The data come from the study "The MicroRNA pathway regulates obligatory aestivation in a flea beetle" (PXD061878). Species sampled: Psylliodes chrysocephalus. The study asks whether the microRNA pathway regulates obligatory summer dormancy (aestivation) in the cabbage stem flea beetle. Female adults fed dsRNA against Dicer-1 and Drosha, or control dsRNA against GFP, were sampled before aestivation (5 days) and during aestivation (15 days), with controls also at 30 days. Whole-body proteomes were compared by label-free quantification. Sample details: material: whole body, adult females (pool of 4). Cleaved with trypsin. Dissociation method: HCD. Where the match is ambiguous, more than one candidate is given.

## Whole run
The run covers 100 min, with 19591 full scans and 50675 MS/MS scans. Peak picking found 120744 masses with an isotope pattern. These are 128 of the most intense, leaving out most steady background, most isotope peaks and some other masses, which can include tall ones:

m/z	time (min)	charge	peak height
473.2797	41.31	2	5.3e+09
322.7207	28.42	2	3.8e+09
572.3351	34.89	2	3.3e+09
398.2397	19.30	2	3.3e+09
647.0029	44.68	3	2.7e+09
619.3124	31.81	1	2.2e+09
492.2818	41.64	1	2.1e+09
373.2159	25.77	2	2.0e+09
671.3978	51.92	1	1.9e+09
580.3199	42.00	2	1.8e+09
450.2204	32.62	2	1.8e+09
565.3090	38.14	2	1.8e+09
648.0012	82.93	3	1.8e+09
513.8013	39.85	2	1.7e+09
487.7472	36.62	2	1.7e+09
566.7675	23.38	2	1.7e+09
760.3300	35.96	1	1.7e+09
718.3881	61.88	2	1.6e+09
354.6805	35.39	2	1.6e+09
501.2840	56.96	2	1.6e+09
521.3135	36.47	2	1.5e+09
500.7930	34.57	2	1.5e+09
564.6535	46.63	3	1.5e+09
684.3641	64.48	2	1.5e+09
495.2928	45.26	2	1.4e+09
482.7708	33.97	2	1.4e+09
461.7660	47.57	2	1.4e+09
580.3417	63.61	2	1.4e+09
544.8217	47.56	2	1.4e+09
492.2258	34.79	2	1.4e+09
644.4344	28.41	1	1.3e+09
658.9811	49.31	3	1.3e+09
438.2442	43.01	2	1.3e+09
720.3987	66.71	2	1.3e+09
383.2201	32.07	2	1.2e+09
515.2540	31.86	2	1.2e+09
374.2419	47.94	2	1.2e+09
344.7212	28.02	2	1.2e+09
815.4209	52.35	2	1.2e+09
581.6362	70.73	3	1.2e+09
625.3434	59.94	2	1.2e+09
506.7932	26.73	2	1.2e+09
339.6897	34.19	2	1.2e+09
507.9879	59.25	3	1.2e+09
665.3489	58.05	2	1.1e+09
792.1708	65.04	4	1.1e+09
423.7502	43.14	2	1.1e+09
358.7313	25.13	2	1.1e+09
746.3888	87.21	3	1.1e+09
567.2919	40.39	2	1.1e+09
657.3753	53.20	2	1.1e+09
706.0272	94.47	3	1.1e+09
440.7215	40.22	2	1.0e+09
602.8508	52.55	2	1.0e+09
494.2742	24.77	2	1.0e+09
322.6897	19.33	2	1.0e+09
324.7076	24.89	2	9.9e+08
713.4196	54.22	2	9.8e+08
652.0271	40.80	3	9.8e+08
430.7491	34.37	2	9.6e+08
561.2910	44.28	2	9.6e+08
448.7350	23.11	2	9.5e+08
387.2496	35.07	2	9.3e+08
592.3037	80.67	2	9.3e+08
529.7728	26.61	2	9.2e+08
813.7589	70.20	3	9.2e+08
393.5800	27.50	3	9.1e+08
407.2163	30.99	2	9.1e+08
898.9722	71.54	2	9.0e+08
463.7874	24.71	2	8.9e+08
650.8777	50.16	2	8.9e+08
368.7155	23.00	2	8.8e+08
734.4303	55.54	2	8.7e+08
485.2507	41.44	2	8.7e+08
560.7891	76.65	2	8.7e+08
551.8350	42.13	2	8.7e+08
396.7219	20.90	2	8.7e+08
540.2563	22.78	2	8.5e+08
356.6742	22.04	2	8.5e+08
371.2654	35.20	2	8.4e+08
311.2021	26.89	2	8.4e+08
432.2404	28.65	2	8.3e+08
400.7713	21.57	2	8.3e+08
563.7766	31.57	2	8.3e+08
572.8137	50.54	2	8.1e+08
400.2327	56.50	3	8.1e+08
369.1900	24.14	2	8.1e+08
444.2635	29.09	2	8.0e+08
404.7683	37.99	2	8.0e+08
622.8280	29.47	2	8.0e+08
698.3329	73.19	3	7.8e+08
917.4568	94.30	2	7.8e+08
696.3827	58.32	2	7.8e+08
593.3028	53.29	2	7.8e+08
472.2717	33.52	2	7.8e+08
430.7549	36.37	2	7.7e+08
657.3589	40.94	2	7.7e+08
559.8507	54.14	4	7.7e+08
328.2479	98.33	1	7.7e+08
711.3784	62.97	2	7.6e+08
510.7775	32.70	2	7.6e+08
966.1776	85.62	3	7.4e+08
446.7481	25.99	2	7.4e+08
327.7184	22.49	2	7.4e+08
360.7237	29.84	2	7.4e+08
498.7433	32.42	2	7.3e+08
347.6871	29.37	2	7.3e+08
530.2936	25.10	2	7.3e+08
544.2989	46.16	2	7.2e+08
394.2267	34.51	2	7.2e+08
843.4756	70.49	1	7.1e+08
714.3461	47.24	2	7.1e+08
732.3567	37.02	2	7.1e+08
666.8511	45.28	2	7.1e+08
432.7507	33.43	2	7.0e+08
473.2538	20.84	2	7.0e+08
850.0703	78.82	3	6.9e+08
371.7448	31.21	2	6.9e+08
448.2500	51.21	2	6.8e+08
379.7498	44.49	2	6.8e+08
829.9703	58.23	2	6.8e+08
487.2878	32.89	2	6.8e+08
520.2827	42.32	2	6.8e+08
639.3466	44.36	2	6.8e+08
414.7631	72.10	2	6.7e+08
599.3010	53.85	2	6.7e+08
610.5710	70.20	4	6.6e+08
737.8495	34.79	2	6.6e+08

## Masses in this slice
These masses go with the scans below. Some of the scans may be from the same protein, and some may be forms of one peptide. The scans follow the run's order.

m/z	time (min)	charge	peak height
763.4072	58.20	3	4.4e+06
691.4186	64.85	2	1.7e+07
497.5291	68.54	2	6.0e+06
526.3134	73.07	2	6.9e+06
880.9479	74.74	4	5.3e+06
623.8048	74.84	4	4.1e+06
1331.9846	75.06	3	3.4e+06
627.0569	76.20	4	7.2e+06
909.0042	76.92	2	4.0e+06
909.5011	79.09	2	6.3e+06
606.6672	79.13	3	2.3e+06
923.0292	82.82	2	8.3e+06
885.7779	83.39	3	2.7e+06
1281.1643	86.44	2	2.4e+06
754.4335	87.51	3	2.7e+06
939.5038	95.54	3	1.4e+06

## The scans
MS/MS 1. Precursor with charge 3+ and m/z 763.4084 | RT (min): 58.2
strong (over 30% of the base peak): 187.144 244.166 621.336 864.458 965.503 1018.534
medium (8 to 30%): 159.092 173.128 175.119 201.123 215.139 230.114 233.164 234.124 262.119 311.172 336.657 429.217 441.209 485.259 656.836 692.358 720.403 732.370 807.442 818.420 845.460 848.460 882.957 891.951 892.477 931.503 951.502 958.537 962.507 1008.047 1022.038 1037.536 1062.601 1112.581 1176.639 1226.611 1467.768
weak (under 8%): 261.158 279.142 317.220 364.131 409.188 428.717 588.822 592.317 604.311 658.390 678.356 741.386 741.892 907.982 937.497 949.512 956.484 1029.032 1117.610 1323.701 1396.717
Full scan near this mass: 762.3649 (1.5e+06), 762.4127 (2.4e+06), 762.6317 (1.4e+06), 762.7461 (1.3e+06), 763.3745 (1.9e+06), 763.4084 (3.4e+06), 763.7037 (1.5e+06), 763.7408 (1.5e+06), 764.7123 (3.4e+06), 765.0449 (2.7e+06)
Peak labels: 244.166: y2 +PK | 279.142: b4++ | 336.657: b5++ +D | 428.717: b7++ +IA | 485.259: b8++ +I | 592.317: b10++ +VN(+0.98) | 656.836: b11++ +E | 692.358: b12++ +A | 741.892: b13++ +V | 891.951: b16++ +NVS | 965.503: b17++ +F | 1022.038: b18++ +L | 951.502: b8-H2O | 882.957: b16-H2O++ | 956.484: b17-H2O++ | 429.217: b7++ isotope
Candidate peptides:
- RREDDIAIVN(+0.98)EAVNVSFLPK at M+2 (50%)
From: Xanthine dehydrogenase (PSYICH_LOCUS2700, A0A9P0CN84), if the peptide is right

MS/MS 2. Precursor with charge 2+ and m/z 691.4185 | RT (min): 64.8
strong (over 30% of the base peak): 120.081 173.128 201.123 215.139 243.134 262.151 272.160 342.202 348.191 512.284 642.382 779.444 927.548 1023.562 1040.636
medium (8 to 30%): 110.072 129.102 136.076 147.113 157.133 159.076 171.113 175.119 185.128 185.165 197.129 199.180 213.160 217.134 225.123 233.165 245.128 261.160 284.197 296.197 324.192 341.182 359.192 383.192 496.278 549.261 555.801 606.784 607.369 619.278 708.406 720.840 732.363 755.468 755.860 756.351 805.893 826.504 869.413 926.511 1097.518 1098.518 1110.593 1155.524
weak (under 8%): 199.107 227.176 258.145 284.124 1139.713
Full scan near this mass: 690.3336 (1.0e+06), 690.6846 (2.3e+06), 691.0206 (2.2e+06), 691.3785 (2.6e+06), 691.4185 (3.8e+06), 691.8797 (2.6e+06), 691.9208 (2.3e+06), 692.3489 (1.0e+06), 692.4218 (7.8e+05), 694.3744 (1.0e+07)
Peak labels: 147.113: y1 +K | 642.382: y6 | 755.468: y7 +L | 826.504: y8 +A | 927.548: y9 +T | 1040.636: y10 +I | 1139.713: y11 +V | 243.134: b2 +EL | 342.202: b3 +V | 129.102: y1-H2O | 225.123: b2-H2O | 324.192: b3-H2O | 215.139: a2 | 284.124: int(PGE) | 383.192: int(PGEV) | 496.278: int(PGEVI)
Candidate peptides:
- ELVITALPGEVIK (99%)
From: DnaJ homolog subfamily A member 1 (PSYICH_LOCUS5665, A0A9P0CVB0)
Looks chimeric with: TGLSPFATALTFR, 2+, precursor 691.38. Ions: 159.076: b2 | 175.119: y1 | 272.160: b3 | 359.192: b4 | 708.406: y6 | 779.444: y7 | 926.511: y8 | 1023.562: y9 | 1110.593: y10

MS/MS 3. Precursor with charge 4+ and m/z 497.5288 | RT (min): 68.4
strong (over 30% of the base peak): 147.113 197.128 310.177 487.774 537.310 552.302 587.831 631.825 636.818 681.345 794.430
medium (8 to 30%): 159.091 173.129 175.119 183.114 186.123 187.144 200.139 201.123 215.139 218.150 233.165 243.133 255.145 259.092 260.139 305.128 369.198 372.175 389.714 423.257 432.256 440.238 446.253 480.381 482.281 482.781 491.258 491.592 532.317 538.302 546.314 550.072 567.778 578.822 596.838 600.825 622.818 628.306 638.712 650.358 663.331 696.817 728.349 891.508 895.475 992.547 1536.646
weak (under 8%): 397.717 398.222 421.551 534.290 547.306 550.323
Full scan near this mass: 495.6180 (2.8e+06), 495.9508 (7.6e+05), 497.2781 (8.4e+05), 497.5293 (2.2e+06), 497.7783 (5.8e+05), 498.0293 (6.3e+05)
Peak labels: 147.113: y1 +K | 310.177: y2 +Y | 423.257: y3 +L | 552.302: y4 +E | 681.345: y5 +E | 794.430: y6 +L | 397.717: y6++ | 895.475: y7 +T | 186.123: b2 +GK | 650.358: b6 | 389.714: b7++ +Q | 891.508: b8 +L | 446.253: b8++ | 992.547: b9 +T | 546.314: b10++ +V | 596.838: b11++ +T | 398.222: b11+++ | 534.290: y4-H2O | 663.331: y5-H2O | 487.774: b9-H2O++ | 537.310: b10-H2O++ | 587.831: b11-H2O++ | 173.129: int(TV-CO) | 183.114: int(TV-H2O) | 187.144: int(LT-CO) | 197.128: int(LT-H2O) | 201.123: int(TV) | 215.139: int(LT) | 243.133: int(LE) | 259.092: int(EE) | 372.175: int(LEE)
Candidate peptides:
- GKDVIHQLTVTLEELYK at M+1 (99%)
From: DnaJ homolog subfamily A member 1 (PSYICH_LOCUS5665, A0A9P0CVB0)

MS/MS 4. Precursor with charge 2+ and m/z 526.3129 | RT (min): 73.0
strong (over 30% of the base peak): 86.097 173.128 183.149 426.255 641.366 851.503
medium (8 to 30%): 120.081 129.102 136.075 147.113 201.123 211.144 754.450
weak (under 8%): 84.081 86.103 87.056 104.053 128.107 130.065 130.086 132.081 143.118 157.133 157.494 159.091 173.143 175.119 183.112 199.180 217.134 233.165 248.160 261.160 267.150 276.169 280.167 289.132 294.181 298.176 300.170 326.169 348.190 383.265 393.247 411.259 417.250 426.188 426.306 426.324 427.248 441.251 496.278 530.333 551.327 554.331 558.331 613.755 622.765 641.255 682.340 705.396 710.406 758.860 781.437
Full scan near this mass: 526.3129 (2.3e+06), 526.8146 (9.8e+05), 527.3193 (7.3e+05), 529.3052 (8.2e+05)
Peak labels: 147.113: y1 +K | 294.181: y2 +F | 441.251: y3 +F | 554.331: y4 +L | 641.366: y5 +S | 754.450: y6 +L | 851.503: y7 +P | 426.255: y7++ | 201.123: b2 +SL | 298.176: b3 +P | 411.259: b4 +L | 129.102: y1-H2O | 130.086: y1-NH3 | 276.169: y2-H2O | 417.250: y7-H2O++ | 183.112: b2-H2O | 280.167: b3-H2O | 393.247: b4-H2O | 173.128: a2 | 383.265: a4 | 183.149: int(LP-CO) | 211.144: int(LP) | 233.165: int(LF-CO) | 261.160: int(LF) | 348.190: int(SLF) | 558.331: int(PLSLF) | 705.396: int(PLSLFF) | 84.081: imm. K-NH3 | 86.097: imm. L/I | 120.081: imm. F
Candidate peptides:
- SLPLSLFFK (99%)
From: Xanthine dehydrogenase (PSYICH_LOCUS2700, A0A9P0CN84)

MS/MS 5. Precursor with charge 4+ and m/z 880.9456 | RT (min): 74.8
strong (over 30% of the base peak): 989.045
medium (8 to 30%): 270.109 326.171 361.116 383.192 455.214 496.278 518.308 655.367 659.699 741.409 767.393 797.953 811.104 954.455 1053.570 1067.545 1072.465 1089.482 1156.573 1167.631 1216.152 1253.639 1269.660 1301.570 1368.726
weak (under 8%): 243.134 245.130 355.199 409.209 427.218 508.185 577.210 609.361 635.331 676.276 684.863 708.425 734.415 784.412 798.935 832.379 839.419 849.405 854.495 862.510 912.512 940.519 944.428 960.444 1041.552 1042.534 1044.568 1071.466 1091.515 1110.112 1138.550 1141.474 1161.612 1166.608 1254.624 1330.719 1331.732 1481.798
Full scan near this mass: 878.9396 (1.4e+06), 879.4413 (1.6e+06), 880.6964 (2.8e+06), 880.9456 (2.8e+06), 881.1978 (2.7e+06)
Peak labels: 518.308: y4 | 655.367: y5 +H | 784.412: y6 +E | 912.512: y7 +K | 1041.552: y8 +E | 1156.573: y9 +D | 1269.660: y10 +L | 635.331: y10++ | 1368.726: y11 +V | 684.863: y11++ | 1481.798: y12 +I | 741.409: y12++ | 797.953: y13++ +I | 854.495: y14++ +I | 940.519: y16++ +GD | 989.045: y17++ +P | 659.699: y17+++ | 1053.570: y18++ +E | 1110.112: y19++ +L | 1167.631: y20++ +D | 1216.152: y21++ +P | 811.104: y21+++ | 832.379: b8 | 960.444: b9 +Q | 1089.482: b10 +E | 1301.570: b12 +PD | 767.393: y6-NH3 | 1138.550: y9-H2O | 1044.568: y18-H2O++ | 1071.466: b10-H2O | 1072.465: b10-NH3 | 243.134: int(LE) | 270.109: int(PGD) | 326.171: int(PDL) | 383.192: int(PGDI) | 455.214: int(EPDL) | 496.278: int(PGDII) | 609.361: int(PGDIII)
Candidate peptides:
- IVFNGEGDQEPDLEPGDIIIVLDEKEHPVFR at M+1 (99%)
From: DnaJ homolog subfamily A member 1 (PSYICH_LOCUS5665, A0A9P0CVB0)

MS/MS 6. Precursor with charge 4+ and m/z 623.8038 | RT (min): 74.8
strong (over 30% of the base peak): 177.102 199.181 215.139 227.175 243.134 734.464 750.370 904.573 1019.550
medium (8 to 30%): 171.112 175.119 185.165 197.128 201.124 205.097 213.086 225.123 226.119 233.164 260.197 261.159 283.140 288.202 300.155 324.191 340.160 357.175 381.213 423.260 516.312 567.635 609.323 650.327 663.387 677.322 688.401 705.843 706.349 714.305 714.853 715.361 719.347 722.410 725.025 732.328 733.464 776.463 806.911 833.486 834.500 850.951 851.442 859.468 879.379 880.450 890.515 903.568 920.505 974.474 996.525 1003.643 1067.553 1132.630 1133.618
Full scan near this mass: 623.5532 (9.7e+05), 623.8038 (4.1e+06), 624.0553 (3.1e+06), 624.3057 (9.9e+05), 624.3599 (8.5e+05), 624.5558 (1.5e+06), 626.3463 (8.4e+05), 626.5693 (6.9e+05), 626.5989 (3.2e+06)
Peak labels: 260.197: y2 +LK | 423.260: y3 +Y | 609.323: y5 +AD | 722.410: y6 +I | 859.468: y7 +H | 996.525: y8 +H | 1067.553: y9 +A | 650.327: y11++ +TM | 714.853: y12++ +E | 750.370: y13++ +A | 806.911: y14++ +L | 880.450: y15++ +F | 974.474: y17++ +GM | 725.025: y19+++ +PQ | 205.097: b2 +GF | 879.379: b9 | 705.843: y12-H2O++ | 714.305: b8-H2O | 177.102: a2 | 283.140: int(GPQ) | 300.155: int(IAD) | 340.160: int(GGPQ) | 706.349: y12-H2O++ isotope | 715.361: y12++ isotope
Candidate peptides:
- GFGGPQGMFLAETMAHHIADYLK at M+1 (99%)
From: a variant or close relative of Xanthine dehydrogenase (PSYICH_LOCUS2700, A0A9P0CN84)

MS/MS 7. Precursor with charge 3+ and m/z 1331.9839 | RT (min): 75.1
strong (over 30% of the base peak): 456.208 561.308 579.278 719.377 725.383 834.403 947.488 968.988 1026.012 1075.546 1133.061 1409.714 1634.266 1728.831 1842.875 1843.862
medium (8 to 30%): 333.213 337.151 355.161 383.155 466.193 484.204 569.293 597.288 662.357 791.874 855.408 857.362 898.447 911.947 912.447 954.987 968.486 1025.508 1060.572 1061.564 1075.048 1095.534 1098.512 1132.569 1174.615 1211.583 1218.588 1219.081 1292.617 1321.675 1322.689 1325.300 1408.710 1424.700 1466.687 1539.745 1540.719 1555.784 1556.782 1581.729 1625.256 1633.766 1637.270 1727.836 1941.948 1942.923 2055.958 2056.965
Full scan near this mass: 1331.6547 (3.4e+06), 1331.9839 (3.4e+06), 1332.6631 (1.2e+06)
Peak labels: no assignments
Candidate peptides: no peptide assigned

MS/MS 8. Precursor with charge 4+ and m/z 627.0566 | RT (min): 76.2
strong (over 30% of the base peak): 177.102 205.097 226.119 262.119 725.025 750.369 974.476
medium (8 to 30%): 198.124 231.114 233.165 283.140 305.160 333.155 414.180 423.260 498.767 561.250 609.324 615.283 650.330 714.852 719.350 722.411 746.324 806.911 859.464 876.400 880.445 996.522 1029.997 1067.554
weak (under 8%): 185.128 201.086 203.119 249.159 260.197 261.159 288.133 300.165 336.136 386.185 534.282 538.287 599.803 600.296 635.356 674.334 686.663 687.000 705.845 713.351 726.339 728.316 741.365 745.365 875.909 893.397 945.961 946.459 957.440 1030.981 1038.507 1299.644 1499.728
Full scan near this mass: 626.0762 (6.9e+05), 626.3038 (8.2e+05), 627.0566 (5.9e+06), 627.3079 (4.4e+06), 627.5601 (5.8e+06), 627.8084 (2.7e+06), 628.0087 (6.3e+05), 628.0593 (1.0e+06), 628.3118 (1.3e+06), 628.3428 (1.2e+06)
Peak labels: 260.197: y2 +LK | 423.260: y3 +Y | 538.287: y4 +D | 609.324: y5 +A | 722.411: y6 +I | 859.464: y7 +H | 996.522: y8 +H | 498.767: y8++ | 1067.554: y9 +A | 534.282: y9++ | 599.803: y10++ +M | 1299.644: y11 +T | 650.330: y11++ | 714.852: y12++ +E | 1499.728: y13 +A | 750.369: y13++ | 806.911: y14++ +L | 880.445: y15++ +F | 945.961: y16++ +M | 974.476: y17++ +G | 1038.507: y18++ +Q | 725.025: y19+++ +P | 205.097: b2 +GF | 262.119: b3 +G | 333.155: b4 +A | 615.283: b7 +PQG | 746.324: b8 +M | 893.397: b9 +F | 705.845: y12-H2O++ | 741.365: y13-H2O++ | 1029.997: y18-NH3++ | 728.316: b8-H2O | 177.102: a2 | 305.160: a4 | 185.128: int(LA) | 198.124: int(PQ-CO) | 201.086: int(AE) | 226.119: int(PQ) | 233.165: int(FL-CO) | 261.159: int(FL) | 283.140: int(PQG) | 336.136: int(GMF) | 414.180: int(PQGM) | 561.250: int(PQGMF) | 674.334: int(PQGMFL) | 946.459: y16++ isotope
Candidate peptides:
- GFGAPQGMFLAETMAHHIADYLK (99%)
From: Xanthine dehydrogenase (PSYICH_LOCUS2700, A0A9P0CN84)

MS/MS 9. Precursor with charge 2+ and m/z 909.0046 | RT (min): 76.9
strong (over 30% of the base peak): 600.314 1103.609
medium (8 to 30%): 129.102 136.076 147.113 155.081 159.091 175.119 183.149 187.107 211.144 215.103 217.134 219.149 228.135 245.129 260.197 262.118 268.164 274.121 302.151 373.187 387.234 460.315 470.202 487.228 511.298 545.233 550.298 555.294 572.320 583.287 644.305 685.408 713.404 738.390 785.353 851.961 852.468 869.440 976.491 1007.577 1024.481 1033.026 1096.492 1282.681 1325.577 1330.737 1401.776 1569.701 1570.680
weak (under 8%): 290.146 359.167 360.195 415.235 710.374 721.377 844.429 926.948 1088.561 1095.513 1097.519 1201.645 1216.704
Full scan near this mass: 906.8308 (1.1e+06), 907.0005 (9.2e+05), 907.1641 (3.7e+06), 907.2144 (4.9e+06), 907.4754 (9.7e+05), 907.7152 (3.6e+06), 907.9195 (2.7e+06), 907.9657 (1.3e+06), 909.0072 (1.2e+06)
Peak labels: 147.113: y1 +K | 260.197: y2 +L | 460.315: y4 +SI | 1103.609: y10 | 1216.704: y11 +I | 1330.737: y12 +N | 1401.776: y13 +A | 851.961: y16++ +PGF | 211.144: b2 +IP | 268.164: b3 +G | 415.235: b4 +F | 600.314: b6 +AN | 713.404: b7 +I | 129.102: y1-H2O | 583.287: b6-NH3 | 183.149: a2 | 572.320: a6 | 685.408: a7 | 302.151: int(PGF) | 373.187: int(PGFA) | 487.228: int(PGFAN) | 545.233: int(PGEFN) | 644.305: int(PGEFNV) | 852.468: y16++ isotope
Candidate peptides:
- IPGFANIPGEFNVSILK at M+1 (99%)
From: a variant or close relative of Xanthine dehydrogenase (PSYICH_LOCUS2700, A0A9P0CN84)

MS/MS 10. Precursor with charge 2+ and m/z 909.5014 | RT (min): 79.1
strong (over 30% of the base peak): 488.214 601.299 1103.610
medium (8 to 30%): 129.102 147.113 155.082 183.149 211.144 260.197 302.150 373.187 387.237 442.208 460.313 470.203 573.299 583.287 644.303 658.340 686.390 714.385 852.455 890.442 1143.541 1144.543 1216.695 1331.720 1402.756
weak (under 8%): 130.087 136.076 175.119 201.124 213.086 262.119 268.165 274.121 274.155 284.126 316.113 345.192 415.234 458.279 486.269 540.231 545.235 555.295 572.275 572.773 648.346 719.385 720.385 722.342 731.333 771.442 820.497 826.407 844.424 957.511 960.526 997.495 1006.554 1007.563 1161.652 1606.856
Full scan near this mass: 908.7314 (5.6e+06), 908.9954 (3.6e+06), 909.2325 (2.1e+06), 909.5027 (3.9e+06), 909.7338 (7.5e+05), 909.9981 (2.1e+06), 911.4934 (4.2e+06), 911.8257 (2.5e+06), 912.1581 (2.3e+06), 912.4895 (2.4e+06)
Peak labels: 147.113: y1 +K | 260.197: y2 +L | 460.313: y4 +SI | 820.497: y7 +FNV | 1006.554: y9 +GE | 1103.610: y10 +P | 1216.695: y11 +I | 1331.720: y12 +D | 1402.756: y13 +A | 1606.856: y15 +GF | 852.455: y16++ +P | 211.144: b2 +IP | 268.165: b3 +G | 415.234: b4 +F | 486.269: b5 +A | 601.299: b6 +D | 714.385: b7 +I | 997.495: b10 +PGE | 129.102: y1-H2O | 130.087: y1-NH3 | 583.287: b6-H2O | 183.149: a2 | 387.237: a4 | 458.279: a5 | 573.299: a6 | 686.390: a7 | 155.082: int(PG) | 201.124: int(SI) | 262.119: int(FN) | 284.126: int(PGE) | 302.150: int(PGF) | 373.187: int(PGFA) | 488.214: int(PGFAD) | 545.235: int(PGEFN) | 644.303: int(PGEFNV) | 1007.563: y9 isotope
Candidate peptides:
- IPGFADIPGEFNVSILK at M+1 (99%)
From: Xanthine dehydrogenase (PSYICH_LOCUS2700, A0A9P0CN84)

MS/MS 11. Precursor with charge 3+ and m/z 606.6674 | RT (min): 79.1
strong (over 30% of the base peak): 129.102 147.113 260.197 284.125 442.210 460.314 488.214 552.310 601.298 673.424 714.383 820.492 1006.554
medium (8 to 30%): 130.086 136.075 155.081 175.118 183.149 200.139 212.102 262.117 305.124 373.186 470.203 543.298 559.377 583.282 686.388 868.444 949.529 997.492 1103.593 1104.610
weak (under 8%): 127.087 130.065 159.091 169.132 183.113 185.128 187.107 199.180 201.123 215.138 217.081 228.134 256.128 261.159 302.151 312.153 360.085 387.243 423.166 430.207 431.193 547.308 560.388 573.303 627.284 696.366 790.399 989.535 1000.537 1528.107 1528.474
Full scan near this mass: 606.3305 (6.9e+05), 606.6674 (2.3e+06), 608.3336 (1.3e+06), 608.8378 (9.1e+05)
Peak labels: 147.113: y1 +K | 260.197: y2 +L | 460.314: y4 +SI | 559.377: y5 +V | 673.424: y6 +N | 820.492: y7 +F | 949.529: y8 +E | 1006.554: y9 +G | 1103.593: y10 +P | 552.310: y10++ | 601.298: b6 | 714.383: b7 +I | 868.444: b9 +PG | 997.492: b10 +E | 129.102: y1-H2O | 130.086: y1-NH3 | 989.535: y9-NH3 | 543.298: y10-H2O++ | 583.282: b6-H2O | 696.366: b7-H2O | 183.149: a2 | 573.303: a6 | 686.388: a7 | 127.087: int(PG-CO) | 155.081: int(PG) | 183.113: int(SI-H2O) | 187.107: int(VS) | 201.123: int(SI) | 262.117: int(FN) | 284.125: int(PGE) | 302.151: int(PGF) | 373.186: int(PGFA) | 431.193: int(PGEF) | 488.214: int(PGFAD)
Candidate peptides:
- IPGFADIPGEFNVSILK at M+1 (99%)
From: Xanthine dehydrogenase (PSYICH_LOCUS2700, A0A9P0CN84)

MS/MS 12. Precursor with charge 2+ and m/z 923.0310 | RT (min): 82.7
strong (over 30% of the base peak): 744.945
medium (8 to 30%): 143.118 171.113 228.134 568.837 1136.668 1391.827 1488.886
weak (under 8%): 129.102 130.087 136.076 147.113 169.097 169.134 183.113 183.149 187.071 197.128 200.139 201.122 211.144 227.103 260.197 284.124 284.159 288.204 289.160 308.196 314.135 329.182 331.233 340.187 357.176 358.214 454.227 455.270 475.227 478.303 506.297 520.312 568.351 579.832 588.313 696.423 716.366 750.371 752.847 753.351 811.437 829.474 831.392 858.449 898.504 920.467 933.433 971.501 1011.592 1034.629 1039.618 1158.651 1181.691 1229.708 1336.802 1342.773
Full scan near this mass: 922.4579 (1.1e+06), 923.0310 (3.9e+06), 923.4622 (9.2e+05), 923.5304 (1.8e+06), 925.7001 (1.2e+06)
Peak labels: 147.113: y1 +K | 260.197: y2 +I | 331.233: y3 +A | 478.303: y4 +F | 1034.629: y10 | 1181.691: y11 +F | 1391.827: y13 +PL | 696.423: y13++ | 1488.886: y14 +P | 744.945: y14++ | 171.113: b2 +AV | 228.134: b3 +G | 357.176: b4 +E | 454.227: b5 +P | 811.437: b8 +PLF | 129.102: y1-H2O | 130.087: y1-NH3 | 143.118: a2 | 200.139: a3 | 329.182: a4 | 183.149: int(PL-CO) | 187.071: int(GE) | 211.144: int(PL) | 227.103: int(EP) | 284.124: int(GEP) | 308.196: int(PPL) | 358.214: int(PLF) | 568.351: int(PPLFL)
Candidate peptides:
- AVGEPPLFLGSSVLFAIK (99%)
From: Xanthine dehydrogenase (PSYICH_LOCUS2700, A0A9P0CN84)

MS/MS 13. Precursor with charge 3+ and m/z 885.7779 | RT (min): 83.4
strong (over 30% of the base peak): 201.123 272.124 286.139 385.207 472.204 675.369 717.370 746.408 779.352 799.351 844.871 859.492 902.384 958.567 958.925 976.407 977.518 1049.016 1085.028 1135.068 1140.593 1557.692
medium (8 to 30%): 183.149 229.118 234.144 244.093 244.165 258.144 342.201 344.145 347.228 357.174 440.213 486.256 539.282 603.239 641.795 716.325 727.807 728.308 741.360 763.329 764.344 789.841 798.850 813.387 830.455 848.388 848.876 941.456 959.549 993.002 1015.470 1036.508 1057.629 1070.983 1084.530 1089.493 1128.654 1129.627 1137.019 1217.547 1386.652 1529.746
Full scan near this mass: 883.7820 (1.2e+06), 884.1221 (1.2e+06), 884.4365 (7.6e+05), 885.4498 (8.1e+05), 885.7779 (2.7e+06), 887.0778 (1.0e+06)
Peak labels: no assignments
Candidate peptides: no reliable match

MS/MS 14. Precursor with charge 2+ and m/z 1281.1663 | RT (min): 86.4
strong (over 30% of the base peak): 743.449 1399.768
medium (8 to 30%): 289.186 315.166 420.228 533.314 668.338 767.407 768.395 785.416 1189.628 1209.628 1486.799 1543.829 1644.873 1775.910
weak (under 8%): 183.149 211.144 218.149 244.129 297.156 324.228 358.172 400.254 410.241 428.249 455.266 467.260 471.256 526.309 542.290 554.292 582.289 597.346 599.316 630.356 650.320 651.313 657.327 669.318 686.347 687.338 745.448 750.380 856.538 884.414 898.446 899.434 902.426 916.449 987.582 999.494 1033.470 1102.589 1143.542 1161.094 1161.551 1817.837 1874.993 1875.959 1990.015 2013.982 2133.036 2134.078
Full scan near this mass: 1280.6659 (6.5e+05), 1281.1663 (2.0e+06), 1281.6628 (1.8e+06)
Peak labels: 218.149: y2 +AK | 289.186: y3 +A | 420.228: y4 +M | 533.314: y5 +L | 743.449: y7 +PI | 856.538: y8 +I | 987.582: y9 +M | 1102.589: y10 +D | 1189.628: y11 +S | 1399.768: y13 +PI | 1486.799: y14 +S | 1543.829: y15 +G | 1644.873: y16 +T | 1775.910: y17 +M | 1874.993: y18 +V | 244.129: b3 +SVG | 315.166: b4 +A | 428.249: b5 +L | 686.347: b8 +GSN | 785.416: b9 +V | 916.449: b10 +M | 1161.551: b13 +TGS | 297.156: b4-H2O | 410.241: b5-H2O | 467.260: b6-H2O | 554.292: b7-H2O | 668.338: b8-H2O | 669.318: b8-NH3 | 767.407: b9-H2O | 768.395: b9-NH3 | 898.446: b10-H2O | 899.434: b10-NH3 | 999.494: b11-H2O | 1143.542: b13-H2O | 400.254: a5 | 183.149: int(PI-CO) | 211.144: int(PI) | 324.228: int(IPI) | 358.172: int(GSNV) | 455.266: int(MIPI) | 526.309: int(PILMA) | 597.346: int(PILMAA) | 657.327: int(PISDMI)
Candidate peptides:
- SVGALGSNVMTGSPISDMIPILMAAK at M+1 (99%)
From: Xanthine dehydrogenase (PSYICH_LOCUS2700, A0A9P0CN84)

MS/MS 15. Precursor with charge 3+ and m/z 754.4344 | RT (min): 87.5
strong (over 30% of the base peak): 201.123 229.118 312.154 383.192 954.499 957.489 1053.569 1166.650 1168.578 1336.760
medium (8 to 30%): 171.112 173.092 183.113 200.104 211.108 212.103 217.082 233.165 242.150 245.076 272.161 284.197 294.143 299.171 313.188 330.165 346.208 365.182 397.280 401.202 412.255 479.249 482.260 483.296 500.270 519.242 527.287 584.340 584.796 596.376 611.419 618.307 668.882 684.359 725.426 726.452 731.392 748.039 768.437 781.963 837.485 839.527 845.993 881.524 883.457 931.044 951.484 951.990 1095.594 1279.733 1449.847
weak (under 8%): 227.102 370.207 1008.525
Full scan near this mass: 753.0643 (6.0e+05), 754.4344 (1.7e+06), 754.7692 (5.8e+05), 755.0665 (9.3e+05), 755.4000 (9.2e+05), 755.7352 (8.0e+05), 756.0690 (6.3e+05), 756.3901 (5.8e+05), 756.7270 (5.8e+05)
Peak labels: 346.208: y3 +AQK | 768.437: y7 | 883.457: y8 +D | 954.499: y9 +A | 1053.569: y10 +V | 527.287: y10++ | 1166.650: y11 +I | 1279.733: y12 +L | 1336.760: y13 +G | 668.882: y13++ | 1449.847: y14 +I | 725.426: y14++ | 781.963: y15++ +I | 845.993: y16++ +Q | 881.524: y17++ +A | 931.044: y18++ +V | 229.118: b2 +EV | 330.165: b3 +T | 401.202: b4 +A | 500.270: b5 +V | 837.485: y16-NH3++ | 211.108: b2-H2O | 312.154: b3-H2O | 383.192: b4-H2O | 482.260: b5-H2O | 201.123: a2 | 171.112: int(AV) | 173.092: int(TA) | 200.104: int(AQ) | 217.082: int(DT) | 242.150: int(QI) | 272.161: int(VTA) | 284.197: int(IIG) | 299.171: int(VAQ) | 313.188: int(AQI) | 370.207: int(AVAQ) | 397.280: int(IIGL) | 412.255: int(VAQI)
Candidate peptides:
- EVTAVAQIIGLIVADTHAIAQK (99%)
From: Xanthine dehydrogenase (PSYICH_LOCUS2700, A0A9P0CN84)

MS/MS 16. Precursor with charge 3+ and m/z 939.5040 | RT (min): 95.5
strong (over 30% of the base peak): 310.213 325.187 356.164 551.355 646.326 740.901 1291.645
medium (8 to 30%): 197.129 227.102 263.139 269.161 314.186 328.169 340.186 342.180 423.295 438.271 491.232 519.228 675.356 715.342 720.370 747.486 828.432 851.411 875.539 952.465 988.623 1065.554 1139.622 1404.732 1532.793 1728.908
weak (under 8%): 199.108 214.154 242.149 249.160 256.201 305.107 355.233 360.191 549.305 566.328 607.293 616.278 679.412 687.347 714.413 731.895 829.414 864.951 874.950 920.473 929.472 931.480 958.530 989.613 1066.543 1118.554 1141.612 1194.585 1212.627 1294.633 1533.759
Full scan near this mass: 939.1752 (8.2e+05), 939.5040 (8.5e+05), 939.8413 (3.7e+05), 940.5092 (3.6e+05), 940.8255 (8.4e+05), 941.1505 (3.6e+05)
Peak labels: 607.293: y5 | 720.370: y6 +I | 851.411: y7 +M | 952.465: y8 +T | 1065.554: y9 +L | 1194.585: y10 +E | 1291.645: y11 +P | 646.326: y11++ | 1404.732: y12 +I | 1532.793: y13 +Q | 1728.908: y15 +PV | 864.951: y15++ | 920.473: y16-NH3++ | 356.164: b3-H2O | 519.228: b4-H2O | 616.278: b5-H2O | 715.342: b6-H2O | 828.432: b7-H2O | 829.414: b7-NH3 | 310.213: int(PVI) | 325.187: int(QPV) | 340.186: int(IPE) | 355.233: int(IIQ) | 360.191: int(YPV) | 423.295: int(PVII) | 438.271: int(IQPV) | 551.355: int(PVIIQ)
Candidate peptides:
- Q(+0.98)MIYPVIIQPVQIPELTMIEETTK at M+1 (75%)
- QMIYPVIIQ(+0.98)PVQIPELTMIEETTK at M+1 (5%)
- QMIYPVIIQPVQIPELTMIEETTK at M+2 (5%)
From: Xanthine dehydrogenase (PSYICH_LOCUS2700, A0A9P0CN84)

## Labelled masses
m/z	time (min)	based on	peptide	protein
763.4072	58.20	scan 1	RREDDIAIVN(+0.98)EAVNVSFLPK at M+2 (only a guess)	Xanthine dehydrogenase (A0A9P0CN84), if the peptide is right
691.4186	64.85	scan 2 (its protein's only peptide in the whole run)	ELVITALPGEVIK	DnaJ homolog subfamily A member 1 (A0A9P0CVB0) (rests on one peptide)
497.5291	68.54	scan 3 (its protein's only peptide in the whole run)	GKDVIHQLTVTLEELYK at M+1	DnaJ homolog subfamily A member 1 (A0A9P0CVB0) (rests on one peptide)
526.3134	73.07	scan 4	SLPLSLFFK	Xanthine dehydrogenase (A0A9P0CN84)
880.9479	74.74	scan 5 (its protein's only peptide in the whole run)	IVFNGEGDQEPDLEPGDIIIVLDEKEHPVFR at M+1	DnaJ homolog subfamily A member 1 (A0A9P0CVB0) (rests on one peptide)
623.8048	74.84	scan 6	GFGGPQGMFLAETMAHHIADYLK at M+1	a variant or close relative of Xanthine dehydrogenase (A0A9P0CN84)
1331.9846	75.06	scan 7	unknown	-
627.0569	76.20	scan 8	GFGAPQGMFLAETMAHHIADYLK	Xanthine dehydrogenase (A0A9P0CN84)
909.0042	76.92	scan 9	IPGFANIPGEFNVSILK at M+1	a variant or close relative of Xanthine dehydrogenase (A0A9P0CN84)
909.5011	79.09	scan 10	IPGFADIPGEFNVSILK at M+1	Xanthine dehydrogenase (A0A9P0CN84)
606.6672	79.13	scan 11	IPGFADIPGEFNVSILK at M+1	Xanthine dehydrogenase (A0A9P0CN84)
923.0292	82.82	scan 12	AVGEPPLFLGSSVLFAIK	Xanthine dehydrogenase (A0A9P0CN84)
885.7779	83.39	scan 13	unknown	-
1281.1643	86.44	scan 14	SVGALGSNVMTGSPISDMIPILMAAK at M+1	Xanthine dehydrogenase (A0A9P0CN84)
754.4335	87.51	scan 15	EVTAVAQIIGLIVADTHAIAQK	Xanthine dehydrogenase (A0A9P0CN84)
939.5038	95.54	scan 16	Q(+0.98)MIYPVIIQPVQIPELTMIEETTK at M+1 (uncertain)	Xanthine dehydrogenase (A0A9P0CN84)

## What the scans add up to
- Scans 2, 3 and 5: 3 peptides of DnaJ homolog subfamily A member 1 (PSYICH_LOCUS5665, A0A9P0CVB0). These scans cover residues 108-124, 226-256 and 289-301 of its 402 residues.
- Scans 4, 6, 8, 9, 10, 11, 12, 14, 15 and 16: 9 peptides of Xanthine dehydrogenase (PSYICH_LOCUS2700, A0A9P0CN84) or of its close relatives. Scan 1 may belong here too.